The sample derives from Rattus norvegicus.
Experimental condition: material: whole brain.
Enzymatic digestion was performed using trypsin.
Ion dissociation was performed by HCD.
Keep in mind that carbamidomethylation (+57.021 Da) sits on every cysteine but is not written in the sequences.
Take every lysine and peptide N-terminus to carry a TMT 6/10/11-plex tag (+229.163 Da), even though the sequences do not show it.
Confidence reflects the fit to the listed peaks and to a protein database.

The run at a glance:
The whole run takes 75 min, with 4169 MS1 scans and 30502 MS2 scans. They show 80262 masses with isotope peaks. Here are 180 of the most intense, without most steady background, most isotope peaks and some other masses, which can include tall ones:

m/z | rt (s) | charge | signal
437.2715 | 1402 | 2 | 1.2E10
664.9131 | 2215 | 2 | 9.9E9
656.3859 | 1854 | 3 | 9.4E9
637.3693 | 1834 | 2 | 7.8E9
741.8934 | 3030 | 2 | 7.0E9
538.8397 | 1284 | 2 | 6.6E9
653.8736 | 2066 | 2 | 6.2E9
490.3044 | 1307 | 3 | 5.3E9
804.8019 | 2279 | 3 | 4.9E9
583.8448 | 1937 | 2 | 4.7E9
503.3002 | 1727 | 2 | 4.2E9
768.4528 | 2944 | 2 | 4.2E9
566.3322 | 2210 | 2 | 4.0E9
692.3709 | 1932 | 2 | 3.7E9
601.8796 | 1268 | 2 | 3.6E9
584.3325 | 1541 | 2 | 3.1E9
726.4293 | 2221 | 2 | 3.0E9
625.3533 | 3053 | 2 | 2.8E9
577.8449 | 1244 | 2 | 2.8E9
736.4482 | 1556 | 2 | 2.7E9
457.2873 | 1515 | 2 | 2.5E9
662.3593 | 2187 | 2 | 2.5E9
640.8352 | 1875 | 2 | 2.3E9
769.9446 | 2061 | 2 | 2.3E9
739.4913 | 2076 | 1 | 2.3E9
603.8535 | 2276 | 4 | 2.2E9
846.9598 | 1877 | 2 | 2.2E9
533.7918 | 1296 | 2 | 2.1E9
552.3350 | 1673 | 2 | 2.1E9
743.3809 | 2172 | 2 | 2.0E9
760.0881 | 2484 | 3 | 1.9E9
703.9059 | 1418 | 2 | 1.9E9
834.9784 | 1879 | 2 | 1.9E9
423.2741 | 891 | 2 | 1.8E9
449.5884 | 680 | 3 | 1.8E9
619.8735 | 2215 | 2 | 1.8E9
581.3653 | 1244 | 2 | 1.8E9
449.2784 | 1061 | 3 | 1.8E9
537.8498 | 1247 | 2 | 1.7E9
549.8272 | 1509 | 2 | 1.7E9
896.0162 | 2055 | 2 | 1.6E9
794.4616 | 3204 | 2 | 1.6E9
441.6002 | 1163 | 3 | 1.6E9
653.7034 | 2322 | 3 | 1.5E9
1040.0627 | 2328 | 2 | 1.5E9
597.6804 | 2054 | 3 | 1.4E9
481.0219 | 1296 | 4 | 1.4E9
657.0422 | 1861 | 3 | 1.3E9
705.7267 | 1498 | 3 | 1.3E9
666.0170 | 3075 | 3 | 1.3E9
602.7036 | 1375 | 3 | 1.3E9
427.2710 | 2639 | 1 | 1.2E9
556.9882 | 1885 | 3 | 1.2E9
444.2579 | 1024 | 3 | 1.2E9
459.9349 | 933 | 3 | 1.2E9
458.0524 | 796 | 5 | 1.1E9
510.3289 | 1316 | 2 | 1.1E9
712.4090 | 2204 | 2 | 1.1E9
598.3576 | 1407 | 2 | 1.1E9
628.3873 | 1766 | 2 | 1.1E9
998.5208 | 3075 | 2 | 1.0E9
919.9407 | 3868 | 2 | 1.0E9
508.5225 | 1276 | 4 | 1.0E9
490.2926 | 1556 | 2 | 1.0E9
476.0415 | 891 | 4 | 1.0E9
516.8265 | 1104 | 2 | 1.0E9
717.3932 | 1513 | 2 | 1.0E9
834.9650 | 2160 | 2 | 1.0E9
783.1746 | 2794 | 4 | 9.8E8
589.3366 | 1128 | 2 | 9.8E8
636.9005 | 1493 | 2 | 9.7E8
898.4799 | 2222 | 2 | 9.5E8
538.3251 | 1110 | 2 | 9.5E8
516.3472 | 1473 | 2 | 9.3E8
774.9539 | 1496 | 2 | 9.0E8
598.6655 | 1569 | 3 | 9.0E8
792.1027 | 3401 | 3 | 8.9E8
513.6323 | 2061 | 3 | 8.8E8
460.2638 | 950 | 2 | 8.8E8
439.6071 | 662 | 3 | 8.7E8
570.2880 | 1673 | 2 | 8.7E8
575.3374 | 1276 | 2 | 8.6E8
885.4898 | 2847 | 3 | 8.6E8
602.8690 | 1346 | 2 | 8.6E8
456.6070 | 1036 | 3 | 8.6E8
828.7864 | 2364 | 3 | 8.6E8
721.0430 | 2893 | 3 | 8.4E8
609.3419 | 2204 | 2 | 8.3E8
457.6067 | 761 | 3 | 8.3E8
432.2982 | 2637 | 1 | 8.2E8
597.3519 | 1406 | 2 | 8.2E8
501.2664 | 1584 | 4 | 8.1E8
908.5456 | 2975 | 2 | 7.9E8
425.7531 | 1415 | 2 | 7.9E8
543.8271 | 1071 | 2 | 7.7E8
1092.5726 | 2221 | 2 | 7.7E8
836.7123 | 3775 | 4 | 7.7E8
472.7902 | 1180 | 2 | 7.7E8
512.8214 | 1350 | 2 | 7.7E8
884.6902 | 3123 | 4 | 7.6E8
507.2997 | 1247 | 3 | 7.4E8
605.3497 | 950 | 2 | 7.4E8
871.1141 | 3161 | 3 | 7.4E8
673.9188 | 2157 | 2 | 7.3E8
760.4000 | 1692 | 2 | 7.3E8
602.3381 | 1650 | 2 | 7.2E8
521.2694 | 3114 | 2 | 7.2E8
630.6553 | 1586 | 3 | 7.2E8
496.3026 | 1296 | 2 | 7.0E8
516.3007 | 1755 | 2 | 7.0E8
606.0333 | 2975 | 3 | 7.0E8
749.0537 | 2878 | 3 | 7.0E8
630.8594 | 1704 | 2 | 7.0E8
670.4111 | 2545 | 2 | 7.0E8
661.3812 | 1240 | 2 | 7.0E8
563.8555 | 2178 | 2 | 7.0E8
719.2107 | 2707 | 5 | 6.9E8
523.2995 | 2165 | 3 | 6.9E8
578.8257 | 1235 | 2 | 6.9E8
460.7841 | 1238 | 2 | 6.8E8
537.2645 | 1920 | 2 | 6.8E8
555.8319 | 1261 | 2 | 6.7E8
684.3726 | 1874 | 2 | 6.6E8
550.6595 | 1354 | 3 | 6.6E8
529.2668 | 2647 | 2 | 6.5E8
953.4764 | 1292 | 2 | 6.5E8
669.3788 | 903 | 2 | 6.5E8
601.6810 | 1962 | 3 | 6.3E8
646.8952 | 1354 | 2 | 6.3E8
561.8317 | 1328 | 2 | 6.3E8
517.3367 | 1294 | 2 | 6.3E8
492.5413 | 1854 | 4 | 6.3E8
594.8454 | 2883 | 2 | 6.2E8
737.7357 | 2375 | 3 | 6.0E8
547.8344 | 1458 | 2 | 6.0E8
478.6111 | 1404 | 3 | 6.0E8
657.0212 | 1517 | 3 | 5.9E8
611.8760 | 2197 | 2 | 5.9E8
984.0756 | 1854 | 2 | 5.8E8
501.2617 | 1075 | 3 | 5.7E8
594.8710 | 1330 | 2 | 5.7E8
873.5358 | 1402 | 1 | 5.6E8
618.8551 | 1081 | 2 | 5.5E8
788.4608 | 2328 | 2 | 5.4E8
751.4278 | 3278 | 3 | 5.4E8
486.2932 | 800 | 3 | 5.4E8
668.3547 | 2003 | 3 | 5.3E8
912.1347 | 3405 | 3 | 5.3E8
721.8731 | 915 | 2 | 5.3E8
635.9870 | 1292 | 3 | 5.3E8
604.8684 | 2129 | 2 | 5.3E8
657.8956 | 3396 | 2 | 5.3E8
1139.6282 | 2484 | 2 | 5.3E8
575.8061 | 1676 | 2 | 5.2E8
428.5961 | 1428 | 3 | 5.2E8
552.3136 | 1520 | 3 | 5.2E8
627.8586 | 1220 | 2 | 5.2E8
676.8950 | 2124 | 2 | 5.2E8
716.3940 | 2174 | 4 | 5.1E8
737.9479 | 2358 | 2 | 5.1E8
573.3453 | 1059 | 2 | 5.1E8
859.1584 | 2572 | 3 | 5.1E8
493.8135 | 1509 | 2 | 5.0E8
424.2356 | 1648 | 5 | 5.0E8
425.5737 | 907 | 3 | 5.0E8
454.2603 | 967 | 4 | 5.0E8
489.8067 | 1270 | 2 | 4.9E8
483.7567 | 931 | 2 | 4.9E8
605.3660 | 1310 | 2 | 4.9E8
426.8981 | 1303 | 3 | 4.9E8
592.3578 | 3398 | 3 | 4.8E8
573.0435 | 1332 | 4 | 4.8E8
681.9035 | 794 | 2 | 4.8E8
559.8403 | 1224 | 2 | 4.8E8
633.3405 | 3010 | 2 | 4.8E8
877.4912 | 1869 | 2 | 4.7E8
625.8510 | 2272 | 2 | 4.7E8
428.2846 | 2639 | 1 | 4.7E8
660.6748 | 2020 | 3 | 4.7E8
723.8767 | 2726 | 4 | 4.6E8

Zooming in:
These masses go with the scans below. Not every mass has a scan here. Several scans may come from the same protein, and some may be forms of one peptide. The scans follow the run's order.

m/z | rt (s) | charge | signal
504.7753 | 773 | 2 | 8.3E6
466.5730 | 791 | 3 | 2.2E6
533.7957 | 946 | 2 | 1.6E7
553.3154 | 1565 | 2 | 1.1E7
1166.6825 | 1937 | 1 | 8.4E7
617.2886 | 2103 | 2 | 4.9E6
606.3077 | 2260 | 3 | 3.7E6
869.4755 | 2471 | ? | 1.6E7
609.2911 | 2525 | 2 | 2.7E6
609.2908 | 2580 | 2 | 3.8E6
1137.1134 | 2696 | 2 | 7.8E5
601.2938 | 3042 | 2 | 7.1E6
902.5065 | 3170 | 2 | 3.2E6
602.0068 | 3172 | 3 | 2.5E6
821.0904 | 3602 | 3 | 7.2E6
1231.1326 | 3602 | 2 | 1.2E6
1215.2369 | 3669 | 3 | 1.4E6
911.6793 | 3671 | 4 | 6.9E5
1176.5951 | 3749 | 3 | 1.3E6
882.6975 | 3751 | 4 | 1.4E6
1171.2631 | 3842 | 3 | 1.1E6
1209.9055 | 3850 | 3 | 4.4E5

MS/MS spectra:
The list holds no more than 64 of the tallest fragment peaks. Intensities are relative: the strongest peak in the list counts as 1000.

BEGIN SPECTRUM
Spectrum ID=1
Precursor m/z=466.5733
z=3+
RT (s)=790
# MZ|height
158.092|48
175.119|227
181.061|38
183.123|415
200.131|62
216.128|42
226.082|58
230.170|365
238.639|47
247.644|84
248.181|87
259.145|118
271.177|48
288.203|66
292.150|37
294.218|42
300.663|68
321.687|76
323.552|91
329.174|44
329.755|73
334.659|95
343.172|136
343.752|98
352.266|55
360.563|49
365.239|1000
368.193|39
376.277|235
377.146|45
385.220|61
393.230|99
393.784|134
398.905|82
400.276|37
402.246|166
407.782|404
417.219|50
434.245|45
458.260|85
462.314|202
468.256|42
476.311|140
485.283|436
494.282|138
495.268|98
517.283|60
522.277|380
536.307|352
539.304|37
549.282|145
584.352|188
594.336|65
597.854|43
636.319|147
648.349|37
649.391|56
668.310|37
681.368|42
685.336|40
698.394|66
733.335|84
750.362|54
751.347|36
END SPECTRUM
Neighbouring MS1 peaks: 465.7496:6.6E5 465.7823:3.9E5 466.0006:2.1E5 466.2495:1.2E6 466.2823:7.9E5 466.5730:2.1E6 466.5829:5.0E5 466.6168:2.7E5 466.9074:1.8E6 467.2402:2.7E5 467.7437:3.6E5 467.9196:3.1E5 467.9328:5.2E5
Best hit: YENNVM(+15.99)NIR (confidence 99%)
Annotation: 175.119 (y1 +R) | 288.203 (y2 +I) | 402.246 (y3 +N) | 549.282 (y4 +M(+15.99)) | 648.349 (y5 +V) | 393.230 (b1 +Y) | 522.277 (b2 +E) | 636.319 (b3 +N) | 750.362 (b4 +N) | 158.092 (y1-NH3) | 271.177 (y2-NH3) | 385.220 (y3-NH3) | 485.283 (y4-CH4SO) | 584.352 (y5-CH4SO) | 698.394 (y6-CH4SO) | 733.335 (b4-NH3) | 365.239 (a1) | 494.282 (a2) | 230.170 (intact tag)

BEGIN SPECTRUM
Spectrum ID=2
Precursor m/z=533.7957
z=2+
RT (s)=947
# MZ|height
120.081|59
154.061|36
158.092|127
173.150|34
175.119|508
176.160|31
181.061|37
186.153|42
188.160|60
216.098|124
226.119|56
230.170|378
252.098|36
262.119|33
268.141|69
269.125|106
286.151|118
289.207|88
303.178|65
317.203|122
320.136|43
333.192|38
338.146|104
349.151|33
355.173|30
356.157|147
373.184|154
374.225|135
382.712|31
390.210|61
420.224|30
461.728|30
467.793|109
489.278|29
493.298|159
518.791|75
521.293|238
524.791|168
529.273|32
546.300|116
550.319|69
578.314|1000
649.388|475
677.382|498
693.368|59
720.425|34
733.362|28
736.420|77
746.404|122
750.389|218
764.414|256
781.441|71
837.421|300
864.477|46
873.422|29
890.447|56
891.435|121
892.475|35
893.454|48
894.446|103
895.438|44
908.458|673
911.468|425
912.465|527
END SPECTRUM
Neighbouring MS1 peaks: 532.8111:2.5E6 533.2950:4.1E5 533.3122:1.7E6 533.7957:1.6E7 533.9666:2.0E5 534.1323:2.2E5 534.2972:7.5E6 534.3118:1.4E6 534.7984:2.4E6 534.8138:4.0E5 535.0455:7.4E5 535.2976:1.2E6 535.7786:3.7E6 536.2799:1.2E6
Best hit: SGFGVSQR (confidence 99%)
Annotation: 175.119 (y1 +R) | 303.178 (y2 +Q) | 390.210 (y3 +S) | 489.278 (y4 +V) | 546.300 (y5 +G) | 693.368 (y6 +F) | 750.389 (y7 +G) | 317.203 (b1 +S) | 374.225 (b2 +G) | 521.293 (b3 +F) | 578.314 (b4 +G) | 677.382 (b5 +V) | 764.414 (b6 +S) | 892.475 (b7 +Q) | 158.092 (y1-NH3) | 286.151 (y2-NH3) | 373.184 (y3-NH3) | 529.273 (y5-NH3) | 733.362 (y7-NH3) | 746.404 (b6-H2O) | 289.207 (a1) | 493.298 (a3) | 550.319 (a4) | 649.388 (a5) | 736.420 (a6) | 864.477 (a7) | 524.791 (prec-H2O^2) | 216.098 (int(SQ)) | 262.119 (int(GFG)) | 120.081 (imm F) | 230.170 (intact tag)

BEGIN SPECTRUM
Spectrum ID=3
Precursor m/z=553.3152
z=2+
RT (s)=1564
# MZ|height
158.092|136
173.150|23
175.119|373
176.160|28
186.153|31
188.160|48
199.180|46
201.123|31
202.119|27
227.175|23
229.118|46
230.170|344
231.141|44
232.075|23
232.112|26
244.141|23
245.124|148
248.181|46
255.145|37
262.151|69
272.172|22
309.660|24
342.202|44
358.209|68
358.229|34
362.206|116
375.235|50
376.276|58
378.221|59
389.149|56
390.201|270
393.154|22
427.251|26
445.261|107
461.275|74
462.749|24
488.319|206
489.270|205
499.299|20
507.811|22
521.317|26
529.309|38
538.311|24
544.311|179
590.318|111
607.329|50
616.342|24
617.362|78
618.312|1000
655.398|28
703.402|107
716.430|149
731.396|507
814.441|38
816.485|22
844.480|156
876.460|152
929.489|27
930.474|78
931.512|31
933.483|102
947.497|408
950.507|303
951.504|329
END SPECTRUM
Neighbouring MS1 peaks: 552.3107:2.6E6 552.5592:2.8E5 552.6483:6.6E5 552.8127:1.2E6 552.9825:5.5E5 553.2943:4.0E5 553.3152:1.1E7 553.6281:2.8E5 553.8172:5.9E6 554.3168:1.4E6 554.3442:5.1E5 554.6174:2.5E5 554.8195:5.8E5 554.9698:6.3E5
Best hit: CVEILSR (confidence 85%); alternatively CVELLSR (confidence 10%)
Leucine and isoleucine cannot be told apart here.
Annotation under the best match: 175.119 (y1 +R) | 262.151 (y2 +S) | 375.235 (y3 +L) | 488.319 (y4 +I) | 617.362 (y5 +E) | 716.430 (y6 +V) | 390.201 (b1 +C) | 489.270 (b2 +V) | 618.312 (b3 +E) | 731.396 (b4 +I) | 844.480 (b5 +L) | 931.512 (b6 +S) | 158.092 (y1-NH3) | 244.141 (y2-H2O) | 245.124 (y2-NH3) | 358.209 (y3-NH3) | 362.206 (a1) | 461.275 (a2) | 590.318 (a3) | 703.402 (a4) | 816.485 (a5) | 544.311 (prec-H2O^2) | 199.180 (int(IL-CO)) | 201.123 (int(LS)) | 227.175 (int(IL)) | 229.118 (int(VE)) | 342.202 (int(VEI)) | 230.170 (intact tag)

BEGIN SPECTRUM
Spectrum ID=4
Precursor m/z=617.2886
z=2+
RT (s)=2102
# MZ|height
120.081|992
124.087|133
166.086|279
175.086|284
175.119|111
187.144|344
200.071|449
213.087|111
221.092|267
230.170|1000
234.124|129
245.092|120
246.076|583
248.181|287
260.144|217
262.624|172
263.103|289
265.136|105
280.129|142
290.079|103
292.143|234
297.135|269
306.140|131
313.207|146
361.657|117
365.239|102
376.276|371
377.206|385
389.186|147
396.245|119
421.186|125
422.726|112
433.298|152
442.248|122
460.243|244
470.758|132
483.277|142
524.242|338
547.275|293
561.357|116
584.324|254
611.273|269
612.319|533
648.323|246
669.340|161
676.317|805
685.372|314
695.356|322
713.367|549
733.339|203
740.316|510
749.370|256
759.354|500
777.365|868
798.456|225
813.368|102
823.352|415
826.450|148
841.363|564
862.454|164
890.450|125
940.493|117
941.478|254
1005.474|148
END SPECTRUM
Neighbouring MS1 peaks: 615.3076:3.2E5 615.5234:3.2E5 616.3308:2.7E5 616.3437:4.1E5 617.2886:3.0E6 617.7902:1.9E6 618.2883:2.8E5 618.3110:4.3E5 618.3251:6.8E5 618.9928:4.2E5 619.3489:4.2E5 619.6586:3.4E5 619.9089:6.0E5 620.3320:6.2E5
Best hit: M(+15.99)M(+15.99)SETLNF (confidence 99%)
Annotation: 166.086 (y1 +F) | 280.129 (y2 +N) | 377.206 (b1 +M(+15.99)) | 524.242 (b2 +M(+15.99)) | 611.273 (b3 +S) | 740.316 (b4 +E) | 841.363 (b5 +T) | 263.103 (y2-NH3) | 460.243 (b2-CH4SO) | 547.275 (b3-CH4SO) | 676.317 (b4-CH4SO) | 777.365 (b5-CH4SO) | 823.352 (b5-H2O) | 890.450 (b6-CH4SO) | 813.368 (a5) | 120.081 (imm F) | 230.170 (intact tag)

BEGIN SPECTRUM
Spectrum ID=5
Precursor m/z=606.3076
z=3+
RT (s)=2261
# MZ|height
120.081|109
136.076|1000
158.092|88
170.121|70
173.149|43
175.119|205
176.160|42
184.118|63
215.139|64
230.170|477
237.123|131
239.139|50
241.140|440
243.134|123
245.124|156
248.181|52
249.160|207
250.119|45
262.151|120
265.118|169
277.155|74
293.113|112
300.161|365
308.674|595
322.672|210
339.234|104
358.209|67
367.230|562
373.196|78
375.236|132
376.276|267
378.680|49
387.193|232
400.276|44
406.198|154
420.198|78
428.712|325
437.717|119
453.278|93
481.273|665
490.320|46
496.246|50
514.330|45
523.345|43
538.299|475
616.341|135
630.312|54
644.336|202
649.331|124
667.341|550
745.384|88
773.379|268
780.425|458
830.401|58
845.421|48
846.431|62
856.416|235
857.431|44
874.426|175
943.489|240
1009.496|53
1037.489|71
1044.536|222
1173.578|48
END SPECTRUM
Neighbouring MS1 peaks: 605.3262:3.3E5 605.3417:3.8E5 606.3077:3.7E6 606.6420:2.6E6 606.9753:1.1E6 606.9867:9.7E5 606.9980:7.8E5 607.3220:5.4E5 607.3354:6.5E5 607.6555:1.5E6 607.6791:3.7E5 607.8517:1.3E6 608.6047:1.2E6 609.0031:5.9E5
Best hit: HNYETYLEYISR (confidence 99%)
Annotation: 175.119 (y1 +R) | 262.151 (y2 +S) | 375.236 (y3 +I) | 538.299 (y4 +Y) | 667.341 (y5 +E) | 780.425 (y6 +L) | 943.489 (y7 +Y) | 1044.536 (y8 +T) | 1173.578 (y9 +E) | 367.230 (b1 +H) | 184.118 (b1^2) | 481.273 (b2 +N) | 241.140 (b2^2) | 644.336 (b3 +Y) | 322.672 (b3^2) | 773.379 (b4 +E) | 387.193 (b4^2) | 874.426 (b5 +T) | 437.717 (b5^2) | 1037.489 (b6 +Y) | 158.092 (y1-NH3) | 245.124 (y2-NH3) | 358.209 (y3-NH3) | 649.331 (y5-H2O) | 378.680 (b4-NH3^2) | 856.416 (b5-H2O) | 428.712 (b5-H2O^2) | 339.234 (a1) | 453.278 (a2) | 616.341 (a3) | 745.384 (a4) | 846.431 (a5) | 1009.496 (a6) | 215.139 (int(LE-CO)) | 237.123 (int(TY-CO)) | 243.134 (int(LE)) | 249.160 (int(YL-CO)) | 265.118 (int(TY)) | 277.155 (int(YL)) | 293.113 (int(YE)) | 406.198 (int(YLE)) | 136.076 (imm Y) | 230.170 (intact tag)

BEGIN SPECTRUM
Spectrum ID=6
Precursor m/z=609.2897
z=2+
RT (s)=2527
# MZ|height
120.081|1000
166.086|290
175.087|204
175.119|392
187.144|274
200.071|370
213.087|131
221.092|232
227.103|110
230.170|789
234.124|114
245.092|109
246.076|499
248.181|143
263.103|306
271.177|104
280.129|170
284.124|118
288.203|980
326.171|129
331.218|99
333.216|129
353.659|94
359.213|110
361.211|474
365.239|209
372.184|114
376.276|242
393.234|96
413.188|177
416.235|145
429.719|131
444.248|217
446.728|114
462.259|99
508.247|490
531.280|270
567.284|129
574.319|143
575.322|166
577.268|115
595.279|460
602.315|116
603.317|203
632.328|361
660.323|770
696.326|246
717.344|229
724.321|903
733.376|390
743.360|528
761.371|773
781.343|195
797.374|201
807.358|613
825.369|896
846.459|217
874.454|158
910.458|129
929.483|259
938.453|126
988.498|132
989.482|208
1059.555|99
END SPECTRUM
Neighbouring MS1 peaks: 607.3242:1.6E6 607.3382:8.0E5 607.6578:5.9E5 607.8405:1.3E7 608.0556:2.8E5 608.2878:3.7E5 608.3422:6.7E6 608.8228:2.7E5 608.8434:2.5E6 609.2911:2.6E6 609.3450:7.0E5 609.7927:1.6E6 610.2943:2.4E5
Relative to scan 4, the neutral mass is about 16.00 Da lighter. Recurring here: scan 4's y1 and y2. Moved by the same mass: that scan's b1 to 361.211, b2 to 508.247, b3 to 595.279, b4 to 724.321, b5 to 825.369.
Best hit: MM(+15.99)SETLNF (confidence 98%)
Annotation: 166.086 (y1 +F) | 280.129 (y2 +N) | 361.211 (b1 +M) | 508.247 (b2 +M(+15.99)) | 595.279 (b3 +S) | 724.321 (b4 +E) | 825.369 (b5 +T) | 938.453 (b6 +L) | 263.103 (y2-NH3) | 444.248 (b2-CH4SO) | 531.280 (b3-CH4SO) | 577.268 (b3-H2O) | 660.323 (b4-CH4SO) | 761.371 (b5-CH4SO) | 807.358 (b5-H2O) | 874.454 (b6-CH4SO) | 988.498 (b7-CH4SO) | 333.216 (a1) | 567.284 (a3) | 696.326 (a4) | 797.374 (a5) | 910.458 (a6) | 120.081 (imm F) | 230.170 (intact tag)

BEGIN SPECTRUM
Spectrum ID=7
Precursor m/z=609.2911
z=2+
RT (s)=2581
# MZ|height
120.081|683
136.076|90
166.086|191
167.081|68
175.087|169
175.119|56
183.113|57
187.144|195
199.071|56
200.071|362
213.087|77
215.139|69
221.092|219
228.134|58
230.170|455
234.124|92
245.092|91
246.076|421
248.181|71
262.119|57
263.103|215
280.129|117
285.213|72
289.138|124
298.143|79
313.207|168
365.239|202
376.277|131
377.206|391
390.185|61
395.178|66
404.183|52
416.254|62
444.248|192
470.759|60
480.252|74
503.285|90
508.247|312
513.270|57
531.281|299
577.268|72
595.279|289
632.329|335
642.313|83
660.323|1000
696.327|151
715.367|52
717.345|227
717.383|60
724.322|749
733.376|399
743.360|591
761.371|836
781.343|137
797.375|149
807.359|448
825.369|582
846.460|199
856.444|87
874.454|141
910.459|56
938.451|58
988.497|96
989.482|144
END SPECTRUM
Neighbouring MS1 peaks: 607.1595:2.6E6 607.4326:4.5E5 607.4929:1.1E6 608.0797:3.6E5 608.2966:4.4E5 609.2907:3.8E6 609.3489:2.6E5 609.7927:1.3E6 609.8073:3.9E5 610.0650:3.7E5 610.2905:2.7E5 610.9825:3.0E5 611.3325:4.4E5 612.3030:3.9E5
Same precursor as scan 6. A modification may sit on another residue here, which would move the fragments between the two sites. The peaks in common include that scan's b2, b3, b4, b5, b6, y1 and y2.
Best hit: M(+15.99)MSETLNF (confidence 95%)
Annotation: 166.086 (y1 +F) | 280.129 (y2 +N) | 377.206 (b1 +M(+15.99)) | 508.247 (b2 +M) | 595.279 (b3 +S) | 724.322 (b4 +E) | 825.369 (b5 +T) | 938.451 (b6 +L) | 262.119 (y2-H2O) | 263.103 (y2-NH3) | 444.248 (b2-CH4SO) | 531.281 (b3-CH4SO) | 577.268 (b3-H2O) | 660.323 (b4-CH4SO) | 761.371 (b5-CH4SO) | 807.359 (b5-H2O) | 874.454 (b6-CH4SO) | 988.497 (b7-CH4SO) | 480.252 (a2) | 696.327 (a4) | 797.375 (a5) | 910.459 (a6) | 120.081 (imm F) | 230.170 (intact tag)

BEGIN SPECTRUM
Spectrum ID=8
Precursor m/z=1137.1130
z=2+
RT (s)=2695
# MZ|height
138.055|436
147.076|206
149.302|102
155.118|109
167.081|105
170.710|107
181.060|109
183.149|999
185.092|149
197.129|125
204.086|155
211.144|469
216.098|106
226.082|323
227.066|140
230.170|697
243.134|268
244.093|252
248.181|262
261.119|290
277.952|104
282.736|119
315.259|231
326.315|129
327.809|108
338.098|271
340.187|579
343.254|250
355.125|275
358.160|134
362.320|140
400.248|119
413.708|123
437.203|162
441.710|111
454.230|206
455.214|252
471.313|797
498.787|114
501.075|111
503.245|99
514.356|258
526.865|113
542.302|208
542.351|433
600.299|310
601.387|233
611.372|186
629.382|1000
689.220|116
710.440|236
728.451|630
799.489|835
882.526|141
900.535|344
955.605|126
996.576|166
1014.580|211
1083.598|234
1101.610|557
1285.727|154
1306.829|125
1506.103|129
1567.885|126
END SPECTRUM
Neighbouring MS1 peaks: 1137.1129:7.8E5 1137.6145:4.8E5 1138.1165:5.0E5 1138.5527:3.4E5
Best hit: IQASVATNSIASTTVPLENQ (confidence 99%)
Annotation: 147.076 (y1 +Q) | 261.119 (y2 +N) | 503.245 (y4 +LE) | 600.299 (y5 +P) | 343.254 (b1 +I) | 471.313 (b2 +Q) | 542.351 (b3 +A) | 629.382 (b4 +S) | 728.451 (b5 +V) | 799.489 (b6 +A) | 900.535 (b7 +T) | 1014.580 (b8 +N) | 1101.610 (b9 +S) | 1285.727 (b11 +IA) | 244.093 (y2-NH3) | 611.372 (b4-H2O) | 710.440 (b5-H2O) | 882.526 (b7-H2O) | 996.576 (b8-H2O) | 1083.598 (b9-H2O) | 315.259 (a1) | 514.356 (a3) | 601.387 (a4) | 183.149 (int(PL-CO)) | 197.129 (int(VP)) | 211.144 (int(PL)) | 216.098 (int(TN)) | 243.134 (int(LE)) | 340.187 (int(PLE)) | 454.230 (int(PLEN)) | 230.170 (intact tag)

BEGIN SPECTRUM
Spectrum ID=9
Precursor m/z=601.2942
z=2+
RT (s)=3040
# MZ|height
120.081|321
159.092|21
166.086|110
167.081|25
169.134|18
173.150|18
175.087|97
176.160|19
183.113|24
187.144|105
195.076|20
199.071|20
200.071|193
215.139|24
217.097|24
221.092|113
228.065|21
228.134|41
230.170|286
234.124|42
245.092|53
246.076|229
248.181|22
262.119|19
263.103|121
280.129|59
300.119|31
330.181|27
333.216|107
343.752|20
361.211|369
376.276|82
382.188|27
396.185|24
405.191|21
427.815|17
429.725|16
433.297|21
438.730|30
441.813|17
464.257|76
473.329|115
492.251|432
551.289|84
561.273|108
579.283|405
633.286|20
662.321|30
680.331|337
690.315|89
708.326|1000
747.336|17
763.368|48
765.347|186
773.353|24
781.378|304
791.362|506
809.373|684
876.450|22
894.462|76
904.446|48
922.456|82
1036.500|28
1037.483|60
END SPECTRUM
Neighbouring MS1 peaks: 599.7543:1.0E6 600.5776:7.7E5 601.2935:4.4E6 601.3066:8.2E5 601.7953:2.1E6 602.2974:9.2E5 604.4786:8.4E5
Relative to scan 6, this peptide measures about 15.99 Da lighter. Shared peaks include that scan's b1, y1 and y2. Shifted by that mass: scan 6's b2 to 492.251, b3 to 579.283, b4 to 708.326, b5 to 809.373, b6 to 922.456.
Best hit: MMSETLNF (confidence 99%)
Annotation: 166.086 (y1 +F) | 280.129 (y2 +N) | 361.211 (b1 +M) | 492.251 (b2 +M) | 579.283 (b3 +S) | 708.326 (b4 +E) | 809.373 (b5 +T) | 922.456 (b6 +L) | 1036.500 (b7 +N) | 262.119 (y2-H2O) | 263.103 (y2-NH3) | 561.273 (b3-H2O) | 690.315 (b4-H2O) | 791.362 (b5-H2O) | 904.446 (b6-H2O) | 333.216 (a1) | 464.257 (a2) | 551.289 (a3) | 680.331 (a4) | 781.378 (a5) | 894.462 (a6) | 187.144 (int(TL-CO)) | 215.139 (int(TL)) | 228.134 (int(LN)) | 120.081 (imm F) | 230.170 (intact tag)

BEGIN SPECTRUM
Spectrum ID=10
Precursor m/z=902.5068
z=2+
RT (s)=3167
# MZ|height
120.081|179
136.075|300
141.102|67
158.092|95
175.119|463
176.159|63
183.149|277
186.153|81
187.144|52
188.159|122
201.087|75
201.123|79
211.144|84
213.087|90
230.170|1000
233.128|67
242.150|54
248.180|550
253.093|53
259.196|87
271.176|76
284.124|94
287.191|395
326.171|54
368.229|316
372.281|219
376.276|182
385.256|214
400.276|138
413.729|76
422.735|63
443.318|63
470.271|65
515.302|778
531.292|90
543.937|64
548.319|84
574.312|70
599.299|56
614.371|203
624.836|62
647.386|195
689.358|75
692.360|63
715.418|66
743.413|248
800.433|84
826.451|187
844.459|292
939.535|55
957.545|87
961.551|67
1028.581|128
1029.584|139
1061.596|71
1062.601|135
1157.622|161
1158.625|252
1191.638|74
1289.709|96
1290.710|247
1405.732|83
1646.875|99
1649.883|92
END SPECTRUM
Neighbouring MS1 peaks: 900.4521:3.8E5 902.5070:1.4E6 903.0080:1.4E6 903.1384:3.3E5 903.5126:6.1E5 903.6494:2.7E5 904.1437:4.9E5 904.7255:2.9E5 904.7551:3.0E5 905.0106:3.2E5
Best hit: GIDVETIAEVYPIR (confidence 99%)
Annotation: 175.119 (y1 +R) | 385.256 (y3 +PI) | 548.319 (y4 +Y) | 647.386 (y5 +V) | 1061.596 (y9) | 1289.709 (y11 +VE) | 287.191 (b1 +G) | 400.276 (b2 +I) | 515.302 (b3 +D) | 614.371 (b4 +V) | 743.413 (b5 +E) | 844.459 (b6 +T) | 957.545 (b7 +I) | 1028.581 (b8 +A) | 1157.622 (b9 +E) | 158.092 (y1-NH3) | 271.176 (y2-NH3) | 368.229 (y3-NH3) | 531.292 (y4-NH3) | 826.451 (b6-H2O) | 939.535 (b7-H2O) | 259.196 (a1) | 372.281 (a2) | 715.418 (a5) | 183.149 (int(PI-CO)) | 201.087 (int(AE)) | 211.144 (int(PI)) | 136.075 (imm Y) | 230.170 (intact tag) | 1029.584 (b8 isotope)

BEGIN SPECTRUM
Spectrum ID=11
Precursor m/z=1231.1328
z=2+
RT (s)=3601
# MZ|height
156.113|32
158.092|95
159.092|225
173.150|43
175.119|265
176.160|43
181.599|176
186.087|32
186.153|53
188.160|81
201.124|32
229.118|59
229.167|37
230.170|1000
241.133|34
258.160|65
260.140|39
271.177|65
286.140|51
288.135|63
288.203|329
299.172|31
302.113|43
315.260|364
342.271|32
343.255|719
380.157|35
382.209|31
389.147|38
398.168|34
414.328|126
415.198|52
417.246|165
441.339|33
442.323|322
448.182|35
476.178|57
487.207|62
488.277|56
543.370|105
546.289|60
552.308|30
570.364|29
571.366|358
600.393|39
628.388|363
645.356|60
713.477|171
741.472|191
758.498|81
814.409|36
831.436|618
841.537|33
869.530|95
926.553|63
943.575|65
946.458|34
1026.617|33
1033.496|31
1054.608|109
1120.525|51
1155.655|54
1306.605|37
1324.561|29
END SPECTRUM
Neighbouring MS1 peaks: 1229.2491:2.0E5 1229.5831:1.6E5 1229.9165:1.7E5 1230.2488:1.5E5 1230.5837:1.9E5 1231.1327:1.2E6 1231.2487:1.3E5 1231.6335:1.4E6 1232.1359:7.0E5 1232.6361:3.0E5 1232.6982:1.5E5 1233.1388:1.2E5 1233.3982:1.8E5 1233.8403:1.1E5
Best hit: LVEGLQGQTWSSDWVEELR (confidence 99%)
Annotation: 175.119 (y1 +R) | 288.203 (y2 +L) | 417.246 (y3 +E) | 546.289 (y4 +E) | 645.356 (y5 +V) | 831.436 (y6 +W) | 946.458 (y7 +D) | 1033.496 (y8 +S) | 1120.525 (y9 +S) | 1306.605 (y10 +W) | 343.255 (b1 +L) | 442.323 (b2 +V) | 571.366 (b3 +E) | 628.388 (b4 +G) | 741.472 (b5 +L) | 869.530 (b6 +Q) | 926.553 (b7 +G) | 1054.608 (b8 +Q) | 1155.655 (b9 +T) | 158.092 (y1-NH3) | 271.177 (y2-NH3) | 814.409 (y6-NH3) | 315.260 (a1) | 414.328 (a2) | 543.370 (a3) | 600.393 (a4) | 713.477 (a5) | 841.537 (a6) | 1026.617 (a8) | 186.087 (int(QG)) | 201.124 (int(VE-CO)) | 229.118 (int(VE)) | 260.140 (int(TW-CO)) | 286.140 (int(VEG)) | 288.135 (int(TW)) | 299.172 (int(GLQ)) | 302.113 (int(DW)) | 389.147 (int(SDW)) | 415.198 (int(WVE)) | 476.178 (int(WSSD)) | 159.092 (imm W) | 230.170 (intact tag)

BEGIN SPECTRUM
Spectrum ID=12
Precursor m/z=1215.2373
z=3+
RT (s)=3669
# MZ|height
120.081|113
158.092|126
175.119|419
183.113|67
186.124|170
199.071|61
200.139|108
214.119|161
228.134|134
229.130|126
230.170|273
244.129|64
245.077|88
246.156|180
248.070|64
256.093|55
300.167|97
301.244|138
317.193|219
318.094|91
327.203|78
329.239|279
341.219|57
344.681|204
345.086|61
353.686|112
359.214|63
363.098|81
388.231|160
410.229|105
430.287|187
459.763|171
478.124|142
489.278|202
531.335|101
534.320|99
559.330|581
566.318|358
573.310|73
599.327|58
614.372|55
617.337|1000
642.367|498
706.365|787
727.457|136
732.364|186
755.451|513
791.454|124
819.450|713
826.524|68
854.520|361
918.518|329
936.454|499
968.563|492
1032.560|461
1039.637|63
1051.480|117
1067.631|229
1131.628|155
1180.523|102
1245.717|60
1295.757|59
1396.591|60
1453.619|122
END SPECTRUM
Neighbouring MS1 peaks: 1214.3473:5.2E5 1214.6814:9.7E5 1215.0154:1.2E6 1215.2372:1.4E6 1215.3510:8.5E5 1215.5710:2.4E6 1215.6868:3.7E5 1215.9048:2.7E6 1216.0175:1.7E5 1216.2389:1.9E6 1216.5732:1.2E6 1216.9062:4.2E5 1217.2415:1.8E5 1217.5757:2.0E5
Best hit: VTEM(+15.99)LVNVLNICSDDELGSEEDGFDGATAAAR (confidence 99%)
Annotation: 175.119 (y1 +R) | 246.156 (y2 +A) | 317.193 (y3 +A) | 388.231 (y4 +A) | 489.278 (y5 +T) | 617.337 (y7 +GA) | 732.364 (y8 +D) | 936.454 (y10 +GF) | 1051.480 (y11 +D) | 1180.523 (y12 +E) | 1396.591 (y14 +SE) | 1453.619 (y15 +G) | 329.239 (b1 +V) | 430.287 (b2 +T) | 559.330 (b3 +E) | 706.365 (b4 +M(+15.99)) | 819.450 (b5 +L) | 918.518 (b6 +V) | 1032.560 (b7 +N) | 1131.628 (b8 +V) | 158.092 (y1-NH3) | 229.130 (y2-NH3) | 300.167 (y3-NH3) | 599.327 (y7-H2O) | 642.367 (b4-CH4SO) | 755.451 (b5-CH4SO) | 854.520 (b6-CH4SO) | 968.563 (b7-CH4SO) | 1067.631 (b8-CH4SO) | 301.244 (a1) | 531.335 (a3) | 791.454 (a5) | 186.124 (int(VN-CO)) | 200.139 (int(LN-CO)) | 214.119 (int(VN)) | 228.134 (int(LN)) | 244.129 (int(ATA)) | 245.077 (int(DE)) | 248.070 (int(CS)) | 318.094 (int(SDD)) | 327.203 (int(LVN)) | 341.219 (int(LNI)) | 345.086 (int(CSD-H2O)) | 363.098 (int(CSD)) | 478.124 (int(CSDD)) | 120.081 (imm F) | 230.170 (intact tag)

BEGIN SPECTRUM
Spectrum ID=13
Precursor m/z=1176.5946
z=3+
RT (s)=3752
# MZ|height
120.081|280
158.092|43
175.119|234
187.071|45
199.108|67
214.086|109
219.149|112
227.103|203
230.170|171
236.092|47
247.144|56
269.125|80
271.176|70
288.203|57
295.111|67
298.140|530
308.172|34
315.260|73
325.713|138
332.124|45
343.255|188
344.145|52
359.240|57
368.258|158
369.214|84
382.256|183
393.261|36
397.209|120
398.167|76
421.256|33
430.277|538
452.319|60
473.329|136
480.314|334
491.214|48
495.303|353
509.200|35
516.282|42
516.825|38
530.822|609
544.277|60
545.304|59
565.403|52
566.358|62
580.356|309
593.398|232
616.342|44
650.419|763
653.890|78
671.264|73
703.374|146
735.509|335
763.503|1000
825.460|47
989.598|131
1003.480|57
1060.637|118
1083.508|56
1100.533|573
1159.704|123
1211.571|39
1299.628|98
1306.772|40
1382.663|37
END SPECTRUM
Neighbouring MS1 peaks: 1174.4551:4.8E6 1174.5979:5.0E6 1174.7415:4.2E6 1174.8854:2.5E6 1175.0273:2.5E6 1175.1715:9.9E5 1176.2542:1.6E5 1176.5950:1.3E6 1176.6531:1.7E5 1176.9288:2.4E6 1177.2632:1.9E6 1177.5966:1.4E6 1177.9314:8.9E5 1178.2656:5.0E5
Best hit: LHLGIPEAVFVEDVDAFM(+15.99)AQPGNESADAALR (confidence 99%)
Annotation: 175.119 (y1 +R) | 288.203 (y2 +L) | 359.240 (y3 +A) | 430.277 (y4 +A) | 545.304 (y5 +D) | 616.342 (y6 +A) | 703.374 (y7 +S) | 1003.480 (y10 +GNE) | 1100.533 (y11 +P) | 1299.628 (y13 +AQ) | 343.255 (b1 +L) | 480.314 (b2 +H) | 593.398 (b3 +L) | 650.419 (b4 +G) | 325.713 (b4^2) | 763.503 (b5 +I) | 382.256 (b5^2) | 989.598 (b7 +PE) | 495.303 (b7^2) | 1060.637 (b8 +A) | 530.822 (b8^2) | 1159.704 (b9 +V) | 580.356 (b9^2) | 1306.772 (b10 +F) | 653.890 (b10^2) | 825.460 (b13^2 +VED) | 158.092 (y1-NH3) | 271.176 (y2-NH3) | 1083.508 (y11-NH3) | 1211.571 (y12-NH3) | 1382.663 (y14-CH4SO) | 315.260 (a1) | 452.319 (a2) | 565.403 (a3) | 735.509 (a5) | 187.071 (int(DA)) | 199.108 (int(PE-CO)) | 219.149 (int(VF-CO)) | 227.103 (int(PE)) | 247.144 (int(VF)) | 269.125 (int(PGN)) | 295.111 (int(FM(+15.99))) | 298.140 (int(PEA)) | 308.172 (int(HLG)) | 344.145 (int(VED)) | 397.209 (int(GIPE)) | 398.167 (int(PGNE)) | 421.256 (int(HLGI)) | 491.214 (int(FVED)) | 544.277 (int(PEAVF)) | 120.081 (imm F) | 230.170 (intact tag)

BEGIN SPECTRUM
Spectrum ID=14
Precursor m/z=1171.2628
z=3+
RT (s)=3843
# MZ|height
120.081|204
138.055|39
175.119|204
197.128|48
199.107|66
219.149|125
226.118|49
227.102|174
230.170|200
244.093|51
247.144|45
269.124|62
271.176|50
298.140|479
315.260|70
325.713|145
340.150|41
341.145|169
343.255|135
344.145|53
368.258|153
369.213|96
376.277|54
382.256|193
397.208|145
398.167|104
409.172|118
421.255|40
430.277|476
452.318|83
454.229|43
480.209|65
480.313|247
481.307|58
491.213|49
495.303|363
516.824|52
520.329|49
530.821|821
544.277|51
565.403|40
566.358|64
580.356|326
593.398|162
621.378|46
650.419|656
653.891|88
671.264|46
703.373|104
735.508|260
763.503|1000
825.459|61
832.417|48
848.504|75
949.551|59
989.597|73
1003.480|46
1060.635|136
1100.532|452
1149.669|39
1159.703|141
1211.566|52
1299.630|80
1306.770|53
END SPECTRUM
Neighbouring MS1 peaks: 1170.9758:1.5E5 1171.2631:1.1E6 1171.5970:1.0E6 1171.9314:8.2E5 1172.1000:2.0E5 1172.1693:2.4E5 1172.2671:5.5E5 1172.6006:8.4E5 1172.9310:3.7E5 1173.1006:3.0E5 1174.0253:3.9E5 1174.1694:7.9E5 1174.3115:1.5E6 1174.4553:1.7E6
Compared with scan 13, the neutral mass is about 16.00 Da lighter. Recurring here: scan 13's b10^2, b13^2, y1, y4, y7, y10, y11 and y13.
Best hit: LHLGIPEAVFVEDVDAFMAQPGNESADAALR (confidence 99%)
Annotation: 175.119 (y1 +R) | 430.277 (y4 +AAL) | 703.373 (y7 +SAD) | 832.417 (y8 +E) | 1003.480 (y10 +GN) | 1100.532 (y11 +P) | 1299.630 (y13 +AQ) | 343.255 (b1 +L) | 480.313 (b2 +H) | 593.398 (b3 +L) | 650.419 (b4 +G) | 325.713 (b4^2) | 763.503 (b5 +I) | 382.256 (b5^2) | 989.597 (b7 +PE) | 495.303 (b7^2) | 1060.635 (b8 +A) | 530.821 (b8^2) | 1159.703 (b9 +V) | 580.356 (b9^2) | 1306.770 (b10 +F) | 653.891 (b10^2) | 825.459 (b13^2 +VED) | 271.176 (y2-NH3) | 1211.566 (y12-NH3) | 315.260 (a1) | 452.318 (a2) | 565.403 (a3) | 735.508 (a5) | 199.107 (int(PE-CO)) | 219.149 (int(VF-CO)) | 226.118 (int(QP)) | 227.102 (int(PE)) | 244.093 (int(NE)) | 247.144 (int(VF)) | 269.124 (int(PGN)) | 298.140 (int(PEA)) | 344.145 (int(VED)) | 397.208 (int(GIPE)) | 398.167 (int(PGNE)) | 421.255 (int(HLGI)) | 491.213 (int(FVED)) | 544.277 (int(PEAVF)) | 120.081 (imm F) | 230.170 (intact tag)

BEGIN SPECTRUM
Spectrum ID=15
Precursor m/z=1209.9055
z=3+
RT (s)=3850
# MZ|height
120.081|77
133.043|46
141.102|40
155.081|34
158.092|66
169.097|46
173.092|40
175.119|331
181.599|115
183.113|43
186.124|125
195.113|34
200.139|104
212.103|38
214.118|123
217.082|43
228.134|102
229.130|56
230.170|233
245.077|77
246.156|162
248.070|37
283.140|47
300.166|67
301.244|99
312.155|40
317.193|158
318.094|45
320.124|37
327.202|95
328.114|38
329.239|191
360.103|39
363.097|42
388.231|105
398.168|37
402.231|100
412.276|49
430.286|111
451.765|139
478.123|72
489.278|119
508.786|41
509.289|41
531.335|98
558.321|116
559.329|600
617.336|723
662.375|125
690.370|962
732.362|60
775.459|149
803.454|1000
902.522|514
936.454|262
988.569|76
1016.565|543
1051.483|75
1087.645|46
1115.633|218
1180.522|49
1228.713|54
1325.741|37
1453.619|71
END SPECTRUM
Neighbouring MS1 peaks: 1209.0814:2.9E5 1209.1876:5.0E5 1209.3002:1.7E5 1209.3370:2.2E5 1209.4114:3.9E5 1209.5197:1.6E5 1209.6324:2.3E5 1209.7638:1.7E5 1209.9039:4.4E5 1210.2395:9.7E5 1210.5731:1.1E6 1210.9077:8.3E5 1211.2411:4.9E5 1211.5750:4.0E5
Relative to scan 12, this peptide measures about 16.00 Da lighter. Recurring here: scan 12's y4, y5, y7, y8, y10, y11, y12 and y15. Shifted by that mass: that scan's b4 to 690.370, b5 to 803.454, b6 to 902.522, b7 to 1016.565, b8 to 1115.633.
Best hit: VTEMLVNVLNICSDDELGSEEDGFDGATAAAR (confidence 99%)
Annotation: 175.119 (y1 +R) | 246.156 (y2 +A) | 317.193 (y3 +A) | 388.231 (y4 +A) | 489.278 (y5 +T) | 617.336 (y7 +GA) | 732.362 (y8 +D) | 936.454 (y10 +GF) | 1051.483 (y11 +D) | 1180.522 (y12 +E) | 1453.619 (y15 +GSE) | 329.239 (b1 +V) | 430.286 (b2 +T) | 559.329 (b3 +E) | 690.370 (b4 +M) | 803.454 (b5 +L) | 902.522 (b6 +V) | 1016.565 (b7 +N) | 1115.633 (b8 +V) | 1228.713 (b9 +L) | 158.092 (y1-NH3) | 229.130 (y2-NH3) | 300.166 (y3-NH3) | 412.276 (b2-H2O) | 1325.741 (b10-NH3) | 301.244 (a1) | 531.335 (a3) | 662.375 (a4) | 775.459 (a5) | 988.569 (a7) | 1087.645 (a8) | 155.081 (int(AT-H2O)) | 173.092 (int(AT)) | 186.124 (int(VN-CO)) | 200.139 (int(LN-CO)) | 214.118 (int(VN)) | 217.082 (int(SE)) | 228.134 (int(LN)) | 245.077 (int(DE)) | 248.070 (int(CS)) | 318.094 (int(SDD)) | 320.124 (int(DGF)) | 327.202 (int(LVN)) | 360.103 (int(DDE)) | 363.097 (int(CSD)) | 478.123 (int(CSDD)) | 120.081 (imm F) | 133.043 (imm C(cam)) | 230.170 (intact tag)

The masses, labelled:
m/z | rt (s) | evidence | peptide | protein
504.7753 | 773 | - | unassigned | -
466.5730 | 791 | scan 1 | YENNVM(+15.99)NIR | Ppp3ca (or a close relative)
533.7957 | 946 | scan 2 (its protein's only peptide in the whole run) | SGFGVSQR | Jph3 (rests on one peptide)
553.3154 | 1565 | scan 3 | CVEILSR | Ilvbl
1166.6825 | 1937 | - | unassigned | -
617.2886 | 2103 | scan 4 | M(+15.99)M(+15.99)SETLNF | Cpe
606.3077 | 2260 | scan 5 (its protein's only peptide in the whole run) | HNYETYLEYISR | Magi2 (rests on one peptide)
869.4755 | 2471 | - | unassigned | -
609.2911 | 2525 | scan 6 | MM(+15.99)SETLNF | Cpe
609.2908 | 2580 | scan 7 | M(+15.99)MSETLNF | Cpe
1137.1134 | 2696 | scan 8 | IQASVATNSIASTTVPLENQ | Apoe
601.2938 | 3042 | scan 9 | MMSETLNF | Cpe
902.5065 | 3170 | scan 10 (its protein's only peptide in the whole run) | GIDVETIAEVYPIR | Phka1 (rests on one peptide)
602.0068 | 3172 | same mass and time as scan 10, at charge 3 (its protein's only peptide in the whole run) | GIDVETIAEVYPIR | Phka1 (rests on one peptide)
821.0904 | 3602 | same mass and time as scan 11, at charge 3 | LVEGLQGQTWSSDWVEELR | Ilvbl
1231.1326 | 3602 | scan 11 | LVEGLQGQTWSSDWVEELR | Ilvbl
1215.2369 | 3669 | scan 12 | VTEM(+15.99)LVNVLNICSDDELGSEEDGFDGATAAAR | Ppp3ca
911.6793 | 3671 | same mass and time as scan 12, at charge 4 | VTEM(+15.99)LVNVLNICSDDELGSEEDGFDGATAAAR | Ppp3ca
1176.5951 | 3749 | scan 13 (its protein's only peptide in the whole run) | LHLGIPEAVFVEDVDAFM(+15.99)AQPGNESADAALR | Vbp1 (rests on one peptide)
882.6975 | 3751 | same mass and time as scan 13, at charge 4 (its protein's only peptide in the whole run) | LHLGIPEAVFVEDVDAFM(+15.99)AQPGNESADAALR | Vbp1 (rests on one peptide)
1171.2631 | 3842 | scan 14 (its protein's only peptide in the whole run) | LHLGIPEAVFVEDVDAFMAQPGNESADAALR | Vbp1 (rests on one peptide)
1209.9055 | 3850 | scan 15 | VTEMLVNVLNICSDDELGSEEDGFDGATAAAR | Ppp3ca

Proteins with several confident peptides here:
- Scans 1, 12 and 15: 2 peptides of Protein phosphatase 3 catalytic subunit alpha (Ppp3ca, P63329). These scans cover residues 324-332 and 361-392 of its 521 residues. 1 of the peptides could also come from a close relative.
- Scans 3 and 11: 2 peptides of 2-hydroxyacyl-CoA lyase 2 (Ilvbl, A6K931). These scans cover residues 316-322 and 445-463 of its 672 residues.